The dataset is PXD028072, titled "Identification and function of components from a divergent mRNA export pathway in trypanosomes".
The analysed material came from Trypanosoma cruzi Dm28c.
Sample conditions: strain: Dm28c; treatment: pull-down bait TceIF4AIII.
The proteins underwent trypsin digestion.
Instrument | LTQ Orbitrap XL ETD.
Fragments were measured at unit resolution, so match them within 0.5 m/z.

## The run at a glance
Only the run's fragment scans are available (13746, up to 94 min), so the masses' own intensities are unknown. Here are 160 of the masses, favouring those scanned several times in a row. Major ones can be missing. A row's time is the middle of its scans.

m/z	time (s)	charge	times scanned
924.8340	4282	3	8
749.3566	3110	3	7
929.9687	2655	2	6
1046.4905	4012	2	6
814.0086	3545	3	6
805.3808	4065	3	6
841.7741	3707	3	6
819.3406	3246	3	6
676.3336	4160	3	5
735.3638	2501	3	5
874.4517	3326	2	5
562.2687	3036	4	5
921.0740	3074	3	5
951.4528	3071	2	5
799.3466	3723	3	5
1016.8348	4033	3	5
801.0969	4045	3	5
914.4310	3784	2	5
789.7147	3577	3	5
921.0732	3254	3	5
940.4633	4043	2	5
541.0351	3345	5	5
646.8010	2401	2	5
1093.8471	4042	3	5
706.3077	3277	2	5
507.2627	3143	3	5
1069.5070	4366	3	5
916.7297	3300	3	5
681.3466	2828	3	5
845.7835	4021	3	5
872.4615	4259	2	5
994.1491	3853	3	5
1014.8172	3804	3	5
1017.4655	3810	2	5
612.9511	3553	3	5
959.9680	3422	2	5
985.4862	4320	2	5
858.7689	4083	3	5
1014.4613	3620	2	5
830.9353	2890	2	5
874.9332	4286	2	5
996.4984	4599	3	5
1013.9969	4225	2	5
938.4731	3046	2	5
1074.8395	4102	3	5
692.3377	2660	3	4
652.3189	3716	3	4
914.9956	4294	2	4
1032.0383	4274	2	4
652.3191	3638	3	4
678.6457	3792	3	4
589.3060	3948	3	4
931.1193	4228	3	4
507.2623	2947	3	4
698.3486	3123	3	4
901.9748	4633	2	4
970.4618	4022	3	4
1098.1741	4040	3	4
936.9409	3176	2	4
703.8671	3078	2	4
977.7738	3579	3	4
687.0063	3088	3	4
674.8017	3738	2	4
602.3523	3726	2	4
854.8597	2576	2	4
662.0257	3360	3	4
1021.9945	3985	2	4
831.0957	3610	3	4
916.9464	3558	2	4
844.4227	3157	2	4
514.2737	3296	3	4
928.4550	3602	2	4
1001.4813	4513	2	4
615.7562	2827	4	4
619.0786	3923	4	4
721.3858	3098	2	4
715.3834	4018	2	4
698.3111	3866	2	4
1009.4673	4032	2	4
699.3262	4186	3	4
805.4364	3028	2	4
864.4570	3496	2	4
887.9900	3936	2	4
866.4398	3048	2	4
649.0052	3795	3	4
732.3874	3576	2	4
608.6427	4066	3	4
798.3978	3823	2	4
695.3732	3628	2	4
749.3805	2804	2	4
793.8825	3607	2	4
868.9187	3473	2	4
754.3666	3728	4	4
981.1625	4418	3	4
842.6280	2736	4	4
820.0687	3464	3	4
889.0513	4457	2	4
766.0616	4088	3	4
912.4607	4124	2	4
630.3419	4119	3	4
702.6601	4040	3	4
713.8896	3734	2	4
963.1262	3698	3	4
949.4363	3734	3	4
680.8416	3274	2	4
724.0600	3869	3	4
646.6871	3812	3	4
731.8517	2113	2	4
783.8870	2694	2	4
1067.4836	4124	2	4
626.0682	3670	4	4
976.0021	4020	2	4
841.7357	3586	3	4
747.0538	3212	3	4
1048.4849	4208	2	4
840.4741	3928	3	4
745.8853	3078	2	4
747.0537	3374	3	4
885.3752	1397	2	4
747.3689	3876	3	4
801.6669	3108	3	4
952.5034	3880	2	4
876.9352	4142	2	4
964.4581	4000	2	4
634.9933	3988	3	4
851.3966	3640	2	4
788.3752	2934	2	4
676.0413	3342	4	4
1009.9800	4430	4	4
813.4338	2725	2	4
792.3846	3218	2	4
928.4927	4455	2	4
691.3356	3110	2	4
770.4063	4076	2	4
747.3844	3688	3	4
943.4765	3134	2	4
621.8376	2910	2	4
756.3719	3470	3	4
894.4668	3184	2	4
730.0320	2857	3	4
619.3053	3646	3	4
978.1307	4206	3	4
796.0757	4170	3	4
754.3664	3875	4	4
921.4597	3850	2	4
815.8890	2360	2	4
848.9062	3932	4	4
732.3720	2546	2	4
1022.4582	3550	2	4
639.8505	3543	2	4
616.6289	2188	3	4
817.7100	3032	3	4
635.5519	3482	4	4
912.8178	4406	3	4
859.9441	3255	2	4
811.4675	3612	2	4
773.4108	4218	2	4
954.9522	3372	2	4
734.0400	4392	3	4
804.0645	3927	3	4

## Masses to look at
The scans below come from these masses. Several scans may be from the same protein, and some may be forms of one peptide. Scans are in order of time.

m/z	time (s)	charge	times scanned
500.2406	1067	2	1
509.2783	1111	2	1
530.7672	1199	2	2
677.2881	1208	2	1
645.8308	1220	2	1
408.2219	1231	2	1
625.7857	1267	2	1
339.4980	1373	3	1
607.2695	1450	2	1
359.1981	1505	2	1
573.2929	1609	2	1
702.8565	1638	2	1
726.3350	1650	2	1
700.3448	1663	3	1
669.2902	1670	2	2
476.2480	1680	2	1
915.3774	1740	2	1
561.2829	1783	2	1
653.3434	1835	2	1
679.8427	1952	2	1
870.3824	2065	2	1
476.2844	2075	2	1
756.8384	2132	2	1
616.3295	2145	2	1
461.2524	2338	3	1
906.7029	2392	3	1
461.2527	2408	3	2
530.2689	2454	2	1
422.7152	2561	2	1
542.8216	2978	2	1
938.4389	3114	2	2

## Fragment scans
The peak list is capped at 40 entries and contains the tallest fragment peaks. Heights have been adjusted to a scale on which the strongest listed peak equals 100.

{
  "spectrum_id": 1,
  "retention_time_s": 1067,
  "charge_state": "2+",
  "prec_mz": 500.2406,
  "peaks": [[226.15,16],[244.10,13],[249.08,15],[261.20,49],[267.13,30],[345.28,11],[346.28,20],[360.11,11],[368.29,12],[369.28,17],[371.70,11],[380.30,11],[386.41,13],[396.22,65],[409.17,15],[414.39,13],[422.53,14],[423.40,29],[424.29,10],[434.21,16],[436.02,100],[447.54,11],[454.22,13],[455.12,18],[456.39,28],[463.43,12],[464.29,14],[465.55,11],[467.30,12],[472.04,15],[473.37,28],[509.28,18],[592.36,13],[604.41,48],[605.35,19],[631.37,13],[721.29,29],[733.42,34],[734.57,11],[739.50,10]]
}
Candidate: (+42.01)-SHEITENK
P(correct): 99%
Source protein: Uncharacterized protein (TCDM_10214, V5B3K3)
Fragment matches:
b2-H2O 249.08
y2 261.20
b2 267.13
a3 368.29
b3 396.22
y7 2+ 436.02
b4 509.28
b5-H2O 592.36
y5 604.41
y5 13C 605.35
b6-H2O 721.29
y6 733.42
y6 13C 734.57
b6 739.50

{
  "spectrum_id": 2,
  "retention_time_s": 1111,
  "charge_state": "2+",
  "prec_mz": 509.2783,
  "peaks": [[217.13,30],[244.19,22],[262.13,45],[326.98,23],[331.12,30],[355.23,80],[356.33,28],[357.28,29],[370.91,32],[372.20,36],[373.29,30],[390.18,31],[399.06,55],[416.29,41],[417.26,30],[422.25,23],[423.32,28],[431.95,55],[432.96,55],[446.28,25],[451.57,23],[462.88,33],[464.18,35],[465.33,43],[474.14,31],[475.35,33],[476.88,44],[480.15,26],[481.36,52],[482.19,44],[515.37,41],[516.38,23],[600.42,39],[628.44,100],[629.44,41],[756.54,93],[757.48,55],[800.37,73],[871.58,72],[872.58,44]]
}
Candidate: RQMVLQDK
P(correct): 99%
Source protein: Putative 60S ribosomal protein L5 (C3747_1g838, A0A2V2VMC6)
Fragment matches:
y2-H2O 244.19
y2 262.13
y3 390.18
b3 416.29
b4 515.37
b5 628.44
b5 13C 629.44
b6 756.54
b6 13C 757.48
b7 871.58
b7 13C 872.58

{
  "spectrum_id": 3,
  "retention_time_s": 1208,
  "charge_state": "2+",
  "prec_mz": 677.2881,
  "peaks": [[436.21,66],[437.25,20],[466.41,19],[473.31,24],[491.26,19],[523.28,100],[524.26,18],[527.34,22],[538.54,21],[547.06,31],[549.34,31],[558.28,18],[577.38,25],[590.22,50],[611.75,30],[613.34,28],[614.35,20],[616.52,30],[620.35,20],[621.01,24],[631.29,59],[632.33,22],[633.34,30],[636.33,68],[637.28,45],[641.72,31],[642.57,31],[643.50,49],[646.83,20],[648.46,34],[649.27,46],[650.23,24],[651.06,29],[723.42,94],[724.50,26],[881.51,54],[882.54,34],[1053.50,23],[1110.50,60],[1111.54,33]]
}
Candidate: NEGGDGTSSLM(+15.99)NR
P(correct): 99%
Source protein: pyridoxal kinase (TCDM_01468, V5BPL8)
Fragment matches:
y3 436.21
y3 13C 437.25
b5 473.31
y10 2+ 527.34
y4 549.34
b7-H2O 613.34
y12 2+ 620.35
b7 631.29
b7 13C 632.33
y5 636.33
y6 723.42
y6 13C 724.50
y8 881.51
y8 13C 882.54
y10 1053.50
y11 1110.50
y11 13C 1111.54

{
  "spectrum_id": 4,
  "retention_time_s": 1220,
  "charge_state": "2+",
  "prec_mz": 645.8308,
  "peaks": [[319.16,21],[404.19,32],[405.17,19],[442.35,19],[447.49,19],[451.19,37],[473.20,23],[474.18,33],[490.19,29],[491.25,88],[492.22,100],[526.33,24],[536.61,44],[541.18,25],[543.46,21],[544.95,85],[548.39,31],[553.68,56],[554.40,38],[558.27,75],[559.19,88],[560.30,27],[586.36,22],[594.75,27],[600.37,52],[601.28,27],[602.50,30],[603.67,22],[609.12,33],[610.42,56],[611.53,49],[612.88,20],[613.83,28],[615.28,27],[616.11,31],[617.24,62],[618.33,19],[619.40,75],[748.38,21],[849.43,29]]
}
Candidate: AIQETEATQTAK
P(correct): 99%
Source protein: Paraflagellar rod component par4 (TCDM_07262, V5BJE7)
Fragment matches:
y3 319.16
b4 442.35
y4 447.49
b5-NH3 526.33
b5 543.46
y5 548.39
y11 2+ 610.42
y6 619.40
y7 748.38
y8 849.43

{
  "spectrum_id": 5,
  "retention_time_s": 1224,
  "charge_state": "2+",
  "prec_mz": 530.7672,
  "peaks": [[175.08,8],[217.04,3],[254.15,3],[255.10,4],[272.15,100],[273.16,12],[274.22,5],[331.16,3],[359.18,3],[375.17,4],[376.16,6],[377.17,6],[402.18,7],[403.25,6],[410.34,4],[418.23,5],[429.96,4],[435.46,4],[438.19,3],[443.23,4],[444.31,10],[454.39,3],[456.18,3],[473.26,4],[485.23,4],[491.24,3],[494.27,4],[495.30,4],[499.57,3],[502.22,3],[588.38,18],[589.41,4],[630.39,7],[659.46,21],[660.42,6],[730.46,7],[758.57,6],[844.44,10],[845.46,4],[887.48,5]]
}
Candidate: TDNAAAVEAAK
P(correct): 99%
Source protein: Mitochondrial processing peptidase alpha subunit (TCDM_06891, V5BB16)
Fragment matches:
b2 217.04
y3-NH3 272.15
b3 331.16
b4 402.18
y4 418.23
b5-NH3 456.18
b5 473.26
y6 588.38
y6 13C 589.41
y7 659.46
y7 13C 660.42
y8 730.46
y9 844.44
y9 13C 845.46

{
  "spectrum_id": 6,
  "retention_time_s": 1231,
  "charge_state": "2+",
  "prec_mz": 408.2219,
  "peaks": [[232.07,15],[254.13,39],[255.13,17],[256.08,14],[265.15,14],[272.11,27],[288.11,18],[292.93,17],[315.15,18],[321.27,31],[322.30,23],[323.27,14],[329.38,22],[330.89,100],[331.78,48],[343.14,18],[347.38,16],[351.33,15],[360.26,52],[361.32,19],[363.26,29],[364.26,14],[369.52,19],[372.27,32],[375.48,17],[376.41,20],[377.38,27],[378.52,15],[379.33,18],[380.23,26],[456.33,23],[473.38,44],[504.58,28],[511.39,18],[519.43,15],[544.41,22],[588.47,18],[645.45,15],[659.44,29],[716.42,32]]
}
Candidate: VGDALQGR
P(correct): 99%
Source protein: Short-chain dehydrogenase (TCDM_02281, V5BS47)
Fragment matches:
y2 232.07
b3-H2O 254.13
b3 272.11
y3 360.26
b5 456.33
y4 473.38
y5 544.41
y6 659.44
y7 716.42

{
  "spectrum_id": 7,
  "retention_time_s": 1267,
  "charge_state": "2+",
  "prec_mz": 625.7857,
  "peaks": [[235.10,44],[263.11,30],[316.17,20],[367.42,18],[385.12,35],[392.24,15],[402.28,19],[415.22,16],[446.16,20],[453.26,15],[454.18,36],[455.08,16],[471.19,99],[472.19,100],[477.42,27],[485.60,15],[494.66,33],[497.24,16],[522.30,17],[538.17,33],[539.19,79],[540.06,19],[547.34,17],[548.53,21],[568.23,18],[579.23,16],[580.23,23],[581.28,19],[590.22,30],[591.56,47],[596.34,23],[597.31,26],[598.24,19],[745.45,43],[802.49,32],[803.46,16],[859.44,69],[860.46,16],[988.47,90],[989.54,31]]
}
Candidate: YVEGGPTNEER
P(correct): 99%
Source protein: Generic methyltransferase (TCDM_04267, V5BR85)
Fragment matches:
a2 235.10
b2 263.11
b3 392.24
y3-H2O 415.22
y9 2+ 494.66
y4 547.34
y6 745.45
y7 802.49
y7 13C 803.46
y8 859.44
y8 13C 860.46
y9 988.47
y9 13C 989.54

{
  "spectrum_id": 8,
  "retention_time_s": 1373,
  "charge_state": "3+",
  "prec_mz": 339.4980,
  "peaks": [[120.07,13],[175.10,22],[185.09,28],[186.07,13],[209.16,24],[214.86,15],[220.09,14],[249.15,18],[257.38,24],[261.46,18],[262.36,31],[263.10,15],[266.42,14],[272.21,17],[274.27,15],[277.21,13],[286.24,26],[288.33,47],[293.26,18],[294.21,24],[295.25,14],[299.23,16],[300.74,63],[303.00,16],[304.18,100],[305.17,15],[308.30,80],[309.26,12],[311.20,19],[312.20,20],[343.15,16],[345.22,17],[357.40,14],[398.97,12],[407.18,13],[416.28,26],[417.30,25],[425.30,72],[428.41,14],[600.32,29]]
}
Candidate: FHEADIER
P(correct): 90%
Source protein: Mitochondrial processing peptidase alpha subunit (TCDM_06891, V5BB16)
Fragment matches:
immonium F 120.07
y1 175.10
b5 2+ 300.74
y2 304.18
b6 2+ 357.40
b5 600.32

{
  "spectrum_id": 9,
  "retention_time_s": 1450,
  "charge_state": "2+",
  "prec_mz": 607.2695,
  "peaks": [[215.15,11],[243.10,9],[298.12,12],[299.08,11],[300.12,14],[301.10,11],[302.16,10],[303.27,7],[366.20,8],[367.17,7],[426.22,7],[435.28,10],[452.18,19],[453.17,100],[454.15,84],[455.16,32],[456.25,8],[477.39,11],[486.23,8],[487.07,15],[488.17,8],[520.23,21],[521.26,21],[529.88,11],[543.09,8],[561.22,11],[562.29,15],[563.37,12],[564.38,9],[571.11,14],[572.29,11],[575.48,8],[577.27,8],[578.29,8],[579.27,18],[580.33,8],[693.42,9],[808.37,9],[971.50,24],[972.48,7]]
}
Candidate: LEYDSTSDQR
P(correct): 80%
Close rivals: none of these (confidence 20%)
Source protein: Regulator of nonsense transcripts 1 (TCDM_09086, V5B6D8), if the peptide is right
Fragment matches:
a2 215.15
b2 243.10
y8 2+ 486.23
b4 521.26
y6 693.42
y7 808.37
y8 971.50
y8 13C 972.48

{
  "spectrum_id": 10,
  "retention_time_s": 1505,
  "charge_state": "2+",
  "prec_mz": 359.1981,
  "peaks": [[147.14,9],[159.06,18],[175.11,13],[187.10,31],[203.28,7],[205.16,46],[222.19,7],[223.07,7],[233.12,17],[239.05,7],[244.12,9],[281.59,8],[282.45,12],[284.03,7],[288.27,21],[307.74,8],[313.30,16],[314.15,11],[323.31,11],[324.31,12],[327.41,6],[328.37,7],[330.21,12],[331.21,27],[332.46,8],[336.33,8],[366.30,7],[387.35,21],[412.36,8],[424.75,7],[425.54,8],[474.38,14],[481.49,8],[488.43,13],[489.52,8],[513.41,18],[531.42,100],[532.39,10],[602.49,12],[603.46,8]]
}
Candidate: DAGSVLR
P(correct): 99%
Source protein: Histidine ammonia-lyase (C4B63_63g35, A0A2V2UYJ3)
Fragment matches:
a2 159.06
y1 175.11
b2 187.10
b3 244.12
y2 288.27
b4 331.21
y3 387.35
y4 474.38
y5-H2O 513.41
y5 531.42
y5 13C 532.39
y6 602.49

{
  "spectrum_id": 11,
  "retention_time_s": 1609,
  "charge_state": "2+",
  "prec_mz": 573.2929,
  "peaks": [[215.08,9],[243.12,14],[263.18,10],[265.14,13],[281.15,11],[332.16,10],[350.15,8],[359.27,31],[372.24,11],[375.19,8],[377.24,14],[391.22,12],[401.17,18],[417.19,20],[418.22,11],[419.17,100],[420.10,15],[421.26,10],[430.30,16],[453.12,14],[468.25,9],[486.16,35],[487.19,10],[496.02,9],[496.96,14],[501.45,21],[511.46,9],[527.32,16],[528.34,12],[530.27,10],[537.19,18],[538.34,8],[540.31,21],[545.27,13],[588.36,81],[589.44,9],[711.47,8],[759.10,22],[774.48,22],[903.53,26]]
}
Candidate: LEESVSAASPR
P(correct): 99%
Source protein: Putative mitochondrial oligo U binding protein TBRGG1 (C3747_89g134, A0A2V2WIW4)
Fragment matches:
b2 243.12
y3 359.27
b3 372.24
y4 430.30
y5 501.45
b5-H2O 540.31
y6 588.36
y6 13C 589.44
y8 774.48
y9 903.53

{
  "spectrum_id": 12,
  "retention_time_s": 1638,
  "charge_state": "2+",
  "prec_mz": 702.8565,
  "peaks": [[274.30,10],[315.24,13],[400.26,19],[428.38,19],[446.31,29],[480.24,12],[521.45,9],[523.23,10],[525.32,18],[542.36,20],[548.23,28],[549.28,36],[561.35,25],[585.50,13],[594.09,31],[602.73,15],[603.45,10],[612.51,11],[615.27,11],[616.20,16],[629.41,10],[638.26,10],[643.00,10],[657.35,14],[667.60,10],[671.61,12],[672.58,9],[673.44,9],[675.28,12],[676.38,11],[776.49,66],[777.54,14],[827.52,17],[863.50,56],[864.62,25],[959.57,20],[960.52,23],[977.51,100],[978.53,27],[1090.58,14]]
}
Candidate: LSNLNSSQDTAVR
P(correct): 99%
Source protein: Regulator of nonsense transcripts 1 (TCDM_09086, V5B6D8)
Fragment matches:
y2 274.30
b3 315.24
a4 400.26
b4 428.38
y4 446.31
b5-NH3 525.32
b5 542.36
y5 561.35
y11-H2O 2+ 594.09
b6 629.41
y7 776.49
y7 13C 777.54
b8-NH3 827.52
y8 863.50
y8 13C 864.62
b9 959.57
y9-NH3 960.52
y9 977.51
y9 13C 978.53
y10 1090.58

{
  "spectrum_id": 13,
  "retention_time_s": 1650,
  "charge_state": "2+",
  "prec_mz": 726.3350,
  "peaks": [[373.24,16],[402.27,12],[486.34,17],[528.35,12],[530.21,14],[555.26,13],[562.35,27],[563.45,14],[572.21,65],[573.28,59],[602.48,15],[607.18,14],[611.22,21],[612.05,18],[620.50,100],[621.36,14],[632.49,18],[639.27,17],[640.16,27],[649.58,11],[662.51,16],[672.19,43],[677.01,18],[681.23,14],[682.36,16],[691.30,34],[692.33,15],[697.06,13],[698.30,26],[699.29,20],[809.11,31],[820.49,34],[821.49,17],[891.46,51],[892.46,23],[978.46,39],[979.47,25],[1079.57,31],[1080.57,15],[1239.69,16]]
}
Candidate: VIC(+57.02)TSAEEC(+57.02)QVR
P(correct): 99%
Source protein: a variant or close relative of Putative mitochondrial oligo U binding protein TBRGG1 (C3747_89g134, A0A2V2WIW4)
Fragment matches:
b3 373.24
y3 402.27
y4 562.35
y10 2+ 620.50
b6 632.49
y11 2+ 677.01
y5 691.30
y5 13C 692.33
y6 820.49
y6 13C 821.49
y7 891.46
y7 13C 892.46
y8 978.46
y8 13C 979.47
y9 1079.57
y9 13C 1080.57
y10 1239.69

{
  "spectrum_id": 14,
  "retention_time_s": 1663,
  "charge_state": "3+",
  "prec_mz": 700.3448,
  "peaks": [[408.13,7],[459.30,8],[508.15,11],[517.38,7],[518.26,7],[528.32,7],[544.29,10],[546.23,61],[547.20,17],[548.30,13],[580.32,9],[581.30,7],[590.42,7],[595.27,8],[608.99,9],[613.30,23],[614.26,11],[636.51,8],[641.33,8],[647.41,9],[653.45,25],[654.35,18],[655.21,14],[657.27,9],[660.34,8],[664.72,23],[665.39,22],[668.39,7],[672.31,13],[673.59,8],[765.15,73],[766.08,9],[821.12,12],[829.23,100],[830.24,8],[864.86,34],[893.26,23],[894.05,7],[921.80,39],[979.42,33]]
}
Candidate: AADGGAQEANTVVGSASGRPQR
P(correct): 90%
Source protein: Guide RNA-binding protein of 21 kDa (C4B63_19g26, A0A2V2VIE6)
Fragment matches:
y5-H2O 595.27
y5 613.30
y5 13C 614.26
b15 2+ or y13 2+ 664.72
a8 672.31
y15 2+ 765.15
y16 2+ 829.23
y17 2+ 864.86
y18 2+ 893.26
y19 2+ 921.80
y20 2+ 979.42

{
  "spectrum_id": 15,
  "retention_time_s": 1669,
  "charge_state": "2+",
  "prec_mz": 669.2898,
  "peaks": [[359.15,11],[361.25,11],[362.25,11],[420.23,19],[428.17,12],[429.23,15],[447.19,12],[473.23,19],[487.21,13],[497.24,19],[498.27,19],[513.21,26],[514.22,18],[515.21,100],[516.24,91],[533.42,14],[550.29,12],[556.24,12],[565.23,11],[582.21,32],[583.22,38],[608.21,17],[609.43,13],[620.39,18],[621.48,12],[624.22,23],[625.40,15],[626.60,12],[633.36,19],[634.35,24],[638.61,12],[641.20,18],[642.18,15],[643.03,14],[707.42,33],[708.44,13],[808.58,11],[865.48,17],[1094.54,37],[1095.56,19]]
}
Compared with scan 3, this peptide measures about 16.00 Da lighter. The peaks in common include that scan's b5. Shifted by that mass: scan 3's y3 to 420.23, y4 to 533.42, y5 to 620.39, y6 to 707.42, y8 to 865.48.
Candidate: NEGGDGTSSLMNR
P(correct): 99%
Source protein: pyridoxal kinase (TCDM_01468, V5BPL8)
Fragment matches:
y3 420.23
b5 473.23
b6-NH3 513.21
y4-H2O 515.21
y4 533.42
y5 620.39
y6 707.42
y6 13C 708.44
y7 808.58
y8 865.48
y11 1094.54
y11 13C 1095.56

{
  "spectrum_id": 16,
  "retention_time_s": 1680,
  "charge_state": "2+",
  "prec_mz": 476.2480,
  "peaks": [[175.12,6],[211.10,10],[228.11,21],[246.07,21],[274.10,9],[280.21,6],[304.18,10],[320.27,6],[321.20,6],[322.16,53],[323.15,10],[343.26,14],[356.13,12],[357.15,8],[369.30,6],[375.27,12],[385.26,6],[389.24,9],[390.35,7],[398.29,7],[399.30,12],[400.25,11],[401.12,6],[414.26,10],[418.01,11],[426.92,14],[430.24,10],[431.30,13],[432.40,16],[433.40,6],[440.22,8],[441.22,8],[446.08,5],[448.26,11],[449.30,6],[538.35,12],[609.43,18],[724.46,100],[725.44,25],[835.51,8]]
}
Candidate: VQDAYSIR
P(correct): 99%
Source protein: Histidine ammonia-lyase (C4B63_63g35, A0A2V2UYJ3)
Fragment matches:
y1 175.12
b2-NH3 211.10
b2 228.11
b3 343.26
y3 375.27
b4 414.26
y7 2+ 426.92
y4 538.35
y5 609.43
y6 724.46
y6 13C 725.44
y7-NH3 835.51

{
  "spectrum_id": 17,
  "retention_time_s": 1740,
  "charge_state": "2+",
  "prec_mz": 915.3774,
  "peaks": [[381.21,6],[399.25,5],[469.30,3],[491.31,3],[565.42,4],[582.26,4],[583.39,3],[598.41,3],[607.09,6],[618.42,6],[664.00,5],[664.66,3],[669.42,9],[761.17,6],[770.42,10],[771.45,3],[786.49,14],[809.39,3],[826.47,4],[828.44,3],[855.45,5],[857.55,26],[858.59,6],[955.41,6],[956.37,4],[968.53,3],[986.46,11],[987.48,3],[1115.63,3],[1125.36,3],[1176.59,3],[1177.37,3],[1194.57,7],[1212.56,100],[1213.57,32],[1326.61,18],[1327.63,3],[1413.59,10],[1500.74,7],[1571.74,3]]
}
Candidate: EEASSNPEESTC(+57.02)QFSK
P(correct): 99%
Source protein: Putative 60S ribosomal protein L5 (C3747_1g838, A0A2V2VMC6)
Fragment matches:
y3 381.21
b4-H2O 399.25
y4-H2O 491.31
y10 2+ 607.09
b6 618.42
y11 2+ 664.00
y5 669.42
y6 770.42
y6 13C 771.45
y14 2+ 786.49
b8-H2O 826.47
y7 857.55
y7 13C 858.59
b9-H2O 955.41
y8-H2O 968.53
y8 986.46
y8 13C 987.48
y9 1115.63
y10-H2O 1194.57
y10 1212.56
y10 13C 1213.57
y11 1326.61
y11 13C 1327.63
y12 1413.59
y13 1500.74
y14 1571.74

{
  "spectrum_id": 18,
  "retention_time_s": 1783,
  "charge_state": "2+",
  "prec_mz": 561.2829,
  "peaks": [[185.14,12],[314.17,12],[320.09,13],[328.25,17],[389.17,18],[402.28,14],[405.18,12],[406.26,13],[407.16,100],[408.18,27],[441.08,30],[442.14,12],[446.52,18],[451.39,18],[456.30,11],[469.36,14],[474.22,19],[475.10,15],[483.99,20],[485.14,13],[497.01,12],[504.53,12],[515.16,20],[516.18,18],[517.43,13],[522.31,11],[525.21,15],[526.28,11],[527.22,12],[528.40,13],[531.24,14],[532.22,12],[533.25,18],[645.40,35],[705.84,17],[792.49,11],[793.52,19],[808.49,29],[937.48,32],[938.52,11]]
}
Candidate: LAEYNENIR
P(correct): 99%
Source protein: BING4 C-terminal domain-containing protein (TCDM_08960, V5D729)
Fragment matches:
b2 185.14
b3 314.17
y3 402.28
y7 2+ 469.36
y4 531.24
y5 645.40
y6 808.49
y7 937.48
y7 13C 938.52

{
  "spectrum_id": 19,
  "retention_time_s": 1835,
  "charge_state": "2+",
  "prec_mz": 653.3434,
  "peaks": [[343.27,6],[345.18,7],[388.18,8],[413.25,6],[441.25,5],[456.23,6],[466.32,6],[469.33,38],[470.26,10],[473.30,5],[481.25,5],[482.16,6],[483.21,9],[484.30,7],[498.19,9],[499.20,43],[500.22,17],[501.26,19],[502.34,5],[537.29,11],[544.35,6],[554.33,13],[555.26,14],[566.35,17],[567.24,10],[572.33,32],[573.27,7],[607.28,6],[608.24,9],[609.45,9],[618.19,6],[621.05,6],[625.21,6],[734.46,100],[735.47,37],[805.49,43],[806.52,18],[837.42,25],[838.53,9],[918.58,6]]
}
Candidate: ASNDIAPPAPPQK
P(correct): 90%
Source protein: Uncharacterized protein (C4B63_35g158, A0A2V2V8E4)
Fragment matches:
b4 388.18
y4 469.33
y4 13C 470.26
a5 473.30
b5-H2O 483.21
b5 501.26
b5 13C 502.34
a6 544.35
b6-H2O 554.33
b6-NH3 555.26
b6 572.33
b6 13C 573.27
y7 734.46
y7 13C 735.47
y8 805.49
y8 13C 806.52
b9 837.42
b9 13C 838.53
y9 918.58

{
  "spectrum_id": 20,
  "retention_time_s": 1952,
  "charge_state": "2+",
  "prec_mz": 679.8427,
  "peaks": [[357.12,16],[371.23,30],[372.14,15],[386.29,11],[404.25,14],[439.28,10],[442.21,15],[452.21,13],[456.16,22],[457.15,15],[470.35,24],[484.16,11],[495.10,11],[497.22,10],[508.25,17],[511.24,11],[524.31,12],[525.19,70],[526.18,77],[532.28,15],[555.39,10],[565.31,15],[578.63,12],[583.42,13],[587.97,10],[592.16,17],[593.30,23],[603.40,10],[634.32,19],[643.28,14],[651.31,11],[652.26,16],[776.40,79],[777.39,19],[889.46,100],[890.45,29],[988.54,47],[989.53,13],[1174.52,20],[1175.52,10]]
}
Candidate: LAGEVLDEQEQK
P(correct): 99%
Source protein: Regulator of nonsense transcripts 1 (TCDM_09086, V5B6D8)
Fragment matches:
b4 371.23
y3-H2O 386.29
y3 404.25
a5 442.21
b5-H2O 452.21
b5 470.35
y4 532.28
a6 555.39
b6-H2O 565.31
b6 583.42
y10 2+ 587.97
y6 776.40
y6 13C 777.39
y7 889.46
y7 13C 890.45
y8 988.54
y8 13C 989.53
y10 1174.52
y10 13C 1175.52

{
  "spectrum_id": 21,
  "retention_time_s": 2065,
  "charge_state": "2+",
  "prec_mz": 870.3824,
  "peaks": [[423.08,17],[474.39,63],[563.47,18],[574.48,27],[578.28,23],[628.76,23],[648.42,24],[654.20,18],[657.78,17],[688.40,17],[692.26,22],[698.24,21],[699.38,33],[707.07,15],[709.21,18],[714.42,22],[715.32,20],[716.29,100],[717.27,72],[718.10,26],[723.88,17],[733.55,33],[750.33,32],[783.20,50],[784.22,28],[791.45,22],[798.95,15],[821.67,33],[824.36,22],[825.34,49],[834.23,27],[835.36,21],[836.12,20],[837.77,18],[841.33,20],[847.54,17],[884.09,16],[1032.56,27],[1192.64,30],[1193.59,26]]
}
Candidate: GTFQNC(+57.02)GQNC(+57.02)VGLER
P(correct): 99%
Source protein: Aldehyde dehydrogenase (TCDM_02137, V5BX52)
Fragment matches:
y4 474.39
y11 2+ 654.20
y6 733.55
y13 2+ 791.45
y7 847.54
y9 1032.56
y10 1192.64
y10 13C 1193.59

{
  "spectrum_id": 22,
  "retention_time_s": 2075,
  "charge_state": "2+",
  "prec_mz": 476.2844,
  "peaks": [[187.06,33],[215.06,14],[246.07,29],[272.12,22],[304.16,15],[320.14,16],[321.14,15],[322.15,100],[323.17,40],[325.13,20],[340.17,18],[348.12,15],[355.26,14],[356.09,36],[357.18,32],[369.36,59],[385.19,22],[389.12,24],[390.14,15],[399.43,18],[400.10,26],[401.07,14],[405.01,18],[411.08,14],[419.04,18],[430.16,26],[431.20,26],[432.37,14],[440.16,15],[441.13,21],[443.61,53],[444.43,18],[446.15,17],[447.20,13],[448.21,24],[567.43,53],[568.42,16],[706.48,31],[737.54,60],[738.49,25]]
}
Candidate: DVGLVAIHK
P(correct): 95%
Source protein: Aldehyde dehydrogenase (TCDM_02137, V5BX52)
Fragment matches:
a2 187.06
b2 215.06
b3 272.12
y7 2+ 369.36
b4 385.19
y8 2+ 419.04
y5 567.43
y5 13C 568.42
y7 737.54
y7 13C 738.49

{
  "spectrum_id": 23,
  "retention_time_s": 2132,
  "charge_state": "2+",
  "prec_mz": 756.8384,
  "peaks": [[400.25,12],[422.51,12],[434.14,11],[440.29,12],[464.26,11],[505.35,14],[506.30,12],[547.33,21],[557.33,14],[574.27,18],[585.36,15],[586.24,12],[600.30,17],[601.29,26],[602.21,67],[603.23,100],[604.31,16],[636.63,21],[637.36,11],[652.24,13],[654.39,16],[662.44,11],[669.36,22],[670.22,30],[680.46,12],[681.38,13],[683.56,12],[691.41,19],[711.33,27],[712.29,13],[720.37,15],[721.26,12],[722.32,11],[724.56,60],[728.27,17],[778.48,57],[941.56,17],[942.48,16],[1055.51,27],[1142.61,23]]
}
Candidate: VAEASNYSWDTNR
P(correct): 99%
Source protein: Generic methyltransferase (TCDM_04267, V5BR85)
Fragment matches:
b5-H2O 440.29
y4 505.35
y5 691.41
y6 778.48
y7 941.56
y8 1055.51
y9 1142.61

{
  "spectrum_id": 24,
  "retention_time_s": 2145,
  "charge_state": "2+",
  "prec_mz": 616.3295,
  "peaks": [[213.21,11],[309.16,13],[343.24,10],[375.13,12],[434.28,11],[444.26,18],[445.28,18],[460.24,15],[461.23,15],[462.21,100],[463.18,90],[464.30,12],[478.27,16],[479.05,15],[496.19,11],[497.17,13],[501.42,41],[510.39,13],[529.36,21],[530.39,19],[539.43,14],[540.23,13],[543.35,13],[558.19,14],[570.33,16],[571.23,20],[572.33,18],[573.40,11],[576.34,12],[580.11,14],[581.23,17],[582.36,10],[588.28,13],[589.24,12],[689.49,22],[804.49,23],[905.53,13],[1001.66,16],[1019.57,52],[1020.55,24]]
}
Candidate: VINTDIDNVTK
P(correct): 99%
Source protein: Histidine ammonia-lyase (C4B63_63g35, A0A2V2UYJ3)
Fragment matches:
b2 213.21
b3-H2O 309.16
y4-NH3 or y8-H2O 2+ 444.26
y9-H2O 2+ 501.42
y9 2+ 510.39
b5 543.35
y5 576.34
y6 689.49
y7 804.49
y8 905.53
y9 1019.57
y9 13C 1020.55

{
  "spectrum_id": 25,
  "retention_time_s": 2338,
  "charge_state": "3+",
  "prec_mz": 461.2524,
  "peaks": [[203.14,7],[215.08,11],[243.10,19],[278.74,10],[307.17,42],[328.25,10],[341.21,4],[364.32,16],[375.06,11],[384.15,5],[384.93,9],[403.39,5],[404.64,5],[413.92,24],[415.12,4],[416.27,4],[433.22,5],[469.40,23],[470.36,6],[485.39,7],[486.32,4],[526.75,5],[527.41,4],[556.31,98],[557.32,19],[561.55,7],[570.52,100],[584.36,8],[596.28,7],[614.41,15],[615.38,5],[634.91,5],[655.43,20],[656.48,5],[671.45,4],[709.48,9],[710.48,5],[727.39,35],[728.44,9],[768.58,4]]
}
Candidate: IEQQGVEGIPVGR
P(correct): 90%
Source protein: Symplekin C-terminal domain-containing protein (TCDM_10532, V5B755)
Fragment matches:
a2 or y2-NH3 215.08
b2 243.10
b5 2+ 278.74
b6 2+ 328.25
y7 2+ 364.32
y8 2+ 413.92
b5 556.31
b5 13C 557.32
y11 2+ 570.52
y12 2+ 634.91
b6 655.43
b6 13C 656.48
y7 727.39
y7 13C 728.44

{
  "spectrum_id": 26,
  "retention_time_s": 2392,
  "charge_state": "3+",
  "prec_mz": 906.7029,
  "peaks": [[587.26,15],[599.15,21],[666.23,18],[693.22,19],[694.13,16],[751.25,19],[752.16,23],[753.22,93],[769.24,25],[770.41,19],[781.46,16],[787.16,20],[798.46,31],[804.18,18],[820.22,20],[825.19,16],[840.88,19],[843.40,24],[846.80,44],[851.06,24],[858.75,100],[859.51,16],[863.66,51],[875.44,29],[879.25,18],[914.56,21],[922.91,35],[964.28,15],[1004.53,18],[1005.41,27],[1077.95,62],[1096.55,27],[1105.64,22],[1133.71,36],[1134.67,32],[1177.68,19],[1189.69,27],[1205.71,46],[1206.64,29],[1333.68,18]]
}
Candidate: no peptide assigned

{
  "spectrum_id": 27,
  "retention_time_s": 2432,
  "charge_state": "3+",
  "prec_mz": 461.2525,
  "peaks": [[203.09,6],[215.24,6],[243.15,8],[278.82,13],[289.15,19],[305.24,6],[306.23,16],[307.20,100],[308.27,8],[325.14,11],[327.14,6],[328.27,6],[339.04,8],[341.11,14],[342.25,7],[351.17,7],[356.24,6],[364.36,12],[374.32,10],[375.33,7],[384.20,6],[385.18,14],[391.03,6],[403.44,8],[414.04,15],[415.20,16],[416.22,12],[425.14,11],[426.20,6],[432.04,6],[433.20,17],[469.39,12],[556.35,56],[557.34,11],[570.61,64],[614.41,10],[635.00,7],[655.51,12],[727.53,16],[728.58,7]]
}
The same precursor as scan 25, but 2 min later. The peaks in common include that scan's b5, b6, b6 2+, y7, y7 2+, y8 2+, y11 2+ and y12 2+.
Candidate: IEQQGVEGIPVGR
P(correct): 80%
Close rivals: none of these (confidence 20%)
Source protein: Symplekin C-terminal domain-containing protein (TCDM_10532, V5B755), if the peptide is right
Fragment matches:
b2 243.15
b6 2+ 328.27
y7 2+ 364.36
y8 2+ 414.04
b5 556.35
b5 13C 557.34
y11 2+ 570.61
y12 2+ 635.00
b6 655.51
y7 727.53
y7 13C 728.58

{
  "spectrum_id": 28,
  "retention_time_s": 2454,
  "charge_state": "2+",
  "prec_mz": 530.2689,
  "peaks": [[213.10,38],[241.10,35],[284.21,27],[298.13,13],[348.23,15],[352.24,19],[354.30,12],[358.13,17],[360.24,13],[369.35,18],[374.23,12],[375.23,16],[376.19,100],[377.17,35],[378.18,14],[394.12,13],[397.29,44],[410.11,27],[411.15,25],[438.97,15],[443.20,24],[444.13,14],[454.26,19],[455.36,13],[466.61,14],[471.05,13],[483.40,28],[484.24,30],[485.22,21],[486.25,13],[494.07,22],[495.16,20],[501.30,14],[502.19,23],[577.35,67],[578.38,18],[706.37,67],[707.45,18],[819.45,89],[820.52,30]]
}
Candidate: unknown

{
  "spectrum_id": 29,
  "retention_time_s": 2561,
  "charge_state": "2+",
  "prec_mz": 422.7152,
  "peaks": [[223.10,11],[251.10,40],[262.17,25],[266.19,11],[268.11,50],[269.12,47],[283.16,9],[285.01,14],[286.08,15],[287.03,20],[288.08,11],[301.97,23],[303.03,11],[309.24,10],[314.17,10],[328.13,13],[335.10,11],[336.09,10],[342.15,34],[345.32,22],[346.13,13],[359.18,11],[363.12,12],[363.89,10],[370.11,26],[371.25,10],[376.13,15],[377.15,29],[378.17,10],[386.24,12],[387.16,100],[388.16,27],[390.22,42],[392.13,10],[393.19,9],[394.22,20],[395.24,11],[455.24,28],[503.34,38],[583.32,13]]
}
Compared with scan 2, the neutral mass is about 173.13 Da lighter. Shared peaks include scan 2's y2 and y3. Moved by the same mass: that scan's b4 to 342.15 (b3 here), b5 to 455.24 (b4 here), b6 to 583.32 (b5 here).
Candidate: (-17.03)-QMVLQDK
P(correct): 50%
Close rivals: none of these (confidence 50%)
Source protein: Putative 60S ribosomal protein L5 (C3747_1g838, A0A2V2VMC6), if the peptide is right
Fragment matches:
y2 262.17
a3 314.17
b3 342.15
y3 390.22
b4 455.24
y4 503.34
b5 583.32

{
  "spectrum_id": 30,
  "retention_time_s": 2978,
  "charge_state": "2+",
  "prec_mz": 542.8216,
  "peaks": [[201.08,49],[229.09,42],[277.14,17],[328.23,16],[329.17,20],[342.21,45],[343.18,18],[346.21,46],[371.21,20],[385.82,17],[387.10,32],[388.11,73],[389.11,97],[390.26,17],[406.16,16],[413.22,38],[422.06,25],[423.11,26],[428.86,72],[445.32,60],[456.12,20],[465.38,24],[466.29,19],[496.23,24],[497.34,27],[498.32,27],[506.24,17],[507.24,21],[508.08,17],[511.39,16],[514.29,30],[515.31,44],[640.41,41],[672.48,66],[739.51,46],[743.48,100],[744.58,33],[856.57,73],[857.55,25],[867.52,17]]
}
Candidate: DIIAQVVQAK
P(correct): 99%
Source protein: Putative 60S ribosomal protein L5 (C3747_1g838, A0A2V2VMC6)
Fragment matches:
a2 201.08
b2 229.09
y3-H2O 328.23
y3-NH3 329.17
b3 342.21
y3 346.21
b4 413.22
y8 2+ 428.86
y4 445.32
b6 640.41
y6 672.48
b7 739.51
y7 743.48
y7 13C 744.58
y8 856.57
y8 13C 857.55
b8 867.52

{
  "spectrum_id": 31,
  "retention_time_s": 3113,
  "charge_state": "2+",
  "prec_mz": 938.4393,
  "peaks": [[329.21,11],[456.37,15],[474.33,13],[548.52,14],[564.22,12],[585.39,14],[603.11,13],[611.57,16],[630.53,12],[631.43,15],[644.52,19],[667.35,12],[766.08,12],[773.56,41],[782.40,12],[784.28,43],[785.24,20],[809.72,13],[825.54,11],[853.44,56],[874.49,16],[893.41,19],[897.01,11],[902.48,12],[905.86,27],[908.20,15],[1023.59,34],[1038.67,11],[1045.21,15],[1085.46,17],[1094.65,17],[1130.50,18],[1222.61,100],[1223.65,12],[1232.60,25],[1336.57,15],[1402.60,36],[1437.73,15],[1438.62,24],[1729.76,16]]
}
Candidate: (-17.03)-QLGGVDDNASYEAVQQAK
P(correct): 90%
Source protein: Pre-mRNA-splicing factor Syf1-like N-terminal HAT-repeats domain-containing protein (TCDM_02917, V5B545)
Fragment matches:
y3-NH3 329.21
y4-H2O 456.37
y4 474.33
y6 644.52
y7 773.56
b8 782.40
b9 853.44
y9 1023.59
b11-H2O 1085.46
y10 1094.65
b12 1232.60
b14 1402.60
y13 1438.62
b17 1729.76

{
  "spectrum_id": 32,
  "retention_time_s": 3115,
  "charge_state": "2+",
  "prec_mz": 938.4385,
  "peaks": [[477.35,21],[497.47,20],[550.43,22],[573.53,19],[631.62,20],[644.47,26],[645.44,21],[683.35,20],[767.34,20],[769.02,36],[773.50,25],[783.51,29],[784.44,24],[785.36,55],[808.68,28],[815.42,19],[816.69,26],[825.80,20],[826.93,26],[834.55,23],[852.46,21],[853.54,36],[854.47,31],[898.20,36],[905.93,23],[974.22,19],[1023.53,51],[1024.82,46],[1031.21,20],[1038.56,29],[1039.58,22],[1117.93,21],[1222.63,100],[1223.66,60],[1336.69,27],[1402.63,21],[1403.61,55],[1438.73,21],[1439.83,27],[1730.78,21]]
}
Same precursor as scan 31 and at about the same time. The peaks in common include that scan's b9, b14, y6, y7, y9 and y13.
Candidate: (-17.03)-QLGGVDDNASYEAVQQAK
P(correct): 90%
Source protein: Pre-mRNA-splicing factor Syf1-like N-terminal HAT-repeats domain-containing protein (TCDM_02917, V5B545)
Fragment matches:
y5 573.53
y6 644.47
y7 773.50
b9 853.54
y9 1023.53
b14 1402.63
y13 1438.73

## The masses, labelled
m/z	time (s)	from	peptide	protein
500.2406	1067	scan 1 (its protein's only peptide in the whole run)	(+42.01)-SHEITENK	Uncharacterized protein (V5B3K3) (rests on one peptide)
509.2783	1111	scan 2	RQMVLQDK	Putative 60S ribosomal protein L5 (A0A2V2VMC6)
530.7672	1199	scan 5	TDNAAAVEAAK	Mitochondrial processing peptidase alpha subunit (V5BB16)
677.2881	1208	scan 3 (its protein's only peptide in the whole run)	NEGGDGTSSLM(+15.99)NR	pyridoxal kinase (V5BPL8) (rests on one peptide)
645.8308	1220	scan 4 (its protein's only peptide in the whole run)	AIQETEATQTAK	Paraflagellar rod component par4 (V5BJE7) (rests on one peptide)
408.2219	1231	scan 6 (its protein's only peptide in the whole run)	VGDALQGR	Short-chain dehydrogenase (V5BS47) (rests on one peptide)
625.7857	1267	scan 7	YVEGGPTNEER	Generic methyltransferase (V5BR85)
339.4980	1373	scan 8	FHEADIER	Mitochondrial processing peptidase alpha subunit (V5BB16)
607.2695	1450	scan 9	LEYDSTSDQR (uncertain)	Regulator of nonsense transcripts 1 (V5B6D8), if the peptide is right
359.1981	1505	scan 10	DAGSVLR	Histidine ammonia-lyase (A0A2V2UYJ3)
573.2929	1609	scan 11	LEESVSAASPR	Putative mitochondrial oligo U binding protein TBRGG1 (A0A2V2WIW4)
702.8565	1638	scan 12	LSNLNSSQDTAVR	Regulator of nonsense transcripts 1 (V5B6D8)
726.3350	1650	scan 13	VIC(+57.02)TSAEEC(+57.02)QVR	a variant or close relative of Putative mitochondrial oligo U binding protein TBRGG1 (A0A2V2WIW4)
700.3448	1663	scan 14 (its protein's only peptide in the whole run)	AADGGAQEANTVVGSASGRPQR	Guide RNA-binding protein of 21 kDa (A0A2V2VIE6) (rests on one peptide)
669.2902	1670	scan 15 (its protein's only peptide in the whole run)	NEGGDGTSSLMNR	pyridoxal kinase (V5BPL8) (rests on one peptide)
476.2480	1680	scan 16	VQDAYSIR	Histidine ammonia-lyase (A0A2V2UYJ3)
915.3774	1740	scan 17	EEASSNPEESTC(+57.02)QFSK	Putative 60S ribosomal protein L5 (A0A2V2VMC6)
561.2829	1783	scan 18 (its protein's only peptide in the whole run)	LAEYNENIR	BING4 C-terminal domain-containing protein (V5D729) (rests on one peptide)
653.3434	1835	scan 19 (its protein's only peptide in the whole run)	ASNDIAPPAPPQK	Uncharacterized protein (A0A2V2V8E4) (rests on one peptide)
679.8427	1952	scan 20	LAGEVLDEQEQK	Regulator of nonsense transcripts 1 (V5B6D8)
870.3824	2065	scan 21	GTFQNC(+57.02)GQNC(+57.02)VGLER	Aldehyde dehydrogenase (V5BX52)
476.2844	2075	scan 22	DVGLVAIHK	Aldehyde dehydrogenase (V5BX52)
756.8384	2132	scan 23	VAEASNYSWDTNR	Generic methyltransferase (V5BR85)
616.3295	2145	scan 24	VINTDIDNVTK	Histidine ammonia-lyase (A0A2V2UYJ3)
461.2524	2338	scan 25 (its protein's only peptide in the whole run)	IEQQGVEGIPVGR	Symplekin C-terminal domain-containing protein (V5B755) (rests on one peptide)
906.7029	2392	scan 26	no label	-
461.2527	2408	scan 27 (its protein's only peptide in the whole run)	IEQQGVEGIPVGR (uncertain)	Symplekin C-terminal domain-containing protein (V5B755), if the peptide is right (rests on one peptide)
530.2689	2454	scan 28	no label	-
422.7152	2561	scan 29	(-17.03)-QMVLQDK (uncertain)	Putative 60S ribosomal protein L5 (A0A2V2VMC6), if the peptide is right
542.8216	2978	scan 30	DIIAQVVQAK	Putative 60S ribosomal protein L5 (A0A2V2VMC6)
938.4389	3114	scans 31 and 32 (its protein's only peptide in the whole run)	(-17.03)-QLGGVDDNASYEAVQQAK	Pre-mRNA-splicing factor Syf1-like N-terminal HAT-repeats domain-containing protein (V5B545) (rests on one peptide)

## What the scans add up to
- Scans 2, 17 and 30: 3 peptides of Putative 60S ribosomal protein L5 (C3747_1g838, A0A2V2VMC6). These scans cover residues 34-41, 59-68 and 219-234 of its 309 residues. Scan 29 may belong here too.
- Scans 5 and 8: 2 peptides of Mitochondrial processing peptidase alpha subunit (TCDM_06891, V5BB16). These scans cover residues 223-230 and 461-471 of its 558 residues.
- Scans 7 and 23: 2 peptides of Generic methyltransferase (TCDM_04267, V5BR85). These scans cover residues 486-496 and 608-620 of its 752 residues.
- Scans 10, 16 and 24: 3 peptides of Histidine ammonia-lyase (C4B63_63g35, A0A2V2UYJ3). These scans cover residues 173-179, 282-289 and 487-497 of its 534 residues.
- Scans 11 and 13: 2 peptides of Putative mitochondrial oligo U binding protein TBRGG1 (C3747_89g134, A0A2V2WIW4) or of its close relatives.
- Scans 12 and 20: 2 peptides of Regulator of nonsense transcripts 1 (TCDM_09086, V5B6D8). These scans cover residues 400-412 and 518-529 of its 859 residues. Scan 9 may belong here too.
- Scans 21 and 22: 2 peptides of Aldehyde dehydrogenase (TCDM_02137, V5BX52). These scans cover residues 171-179 and 322-336 of its 562 residues.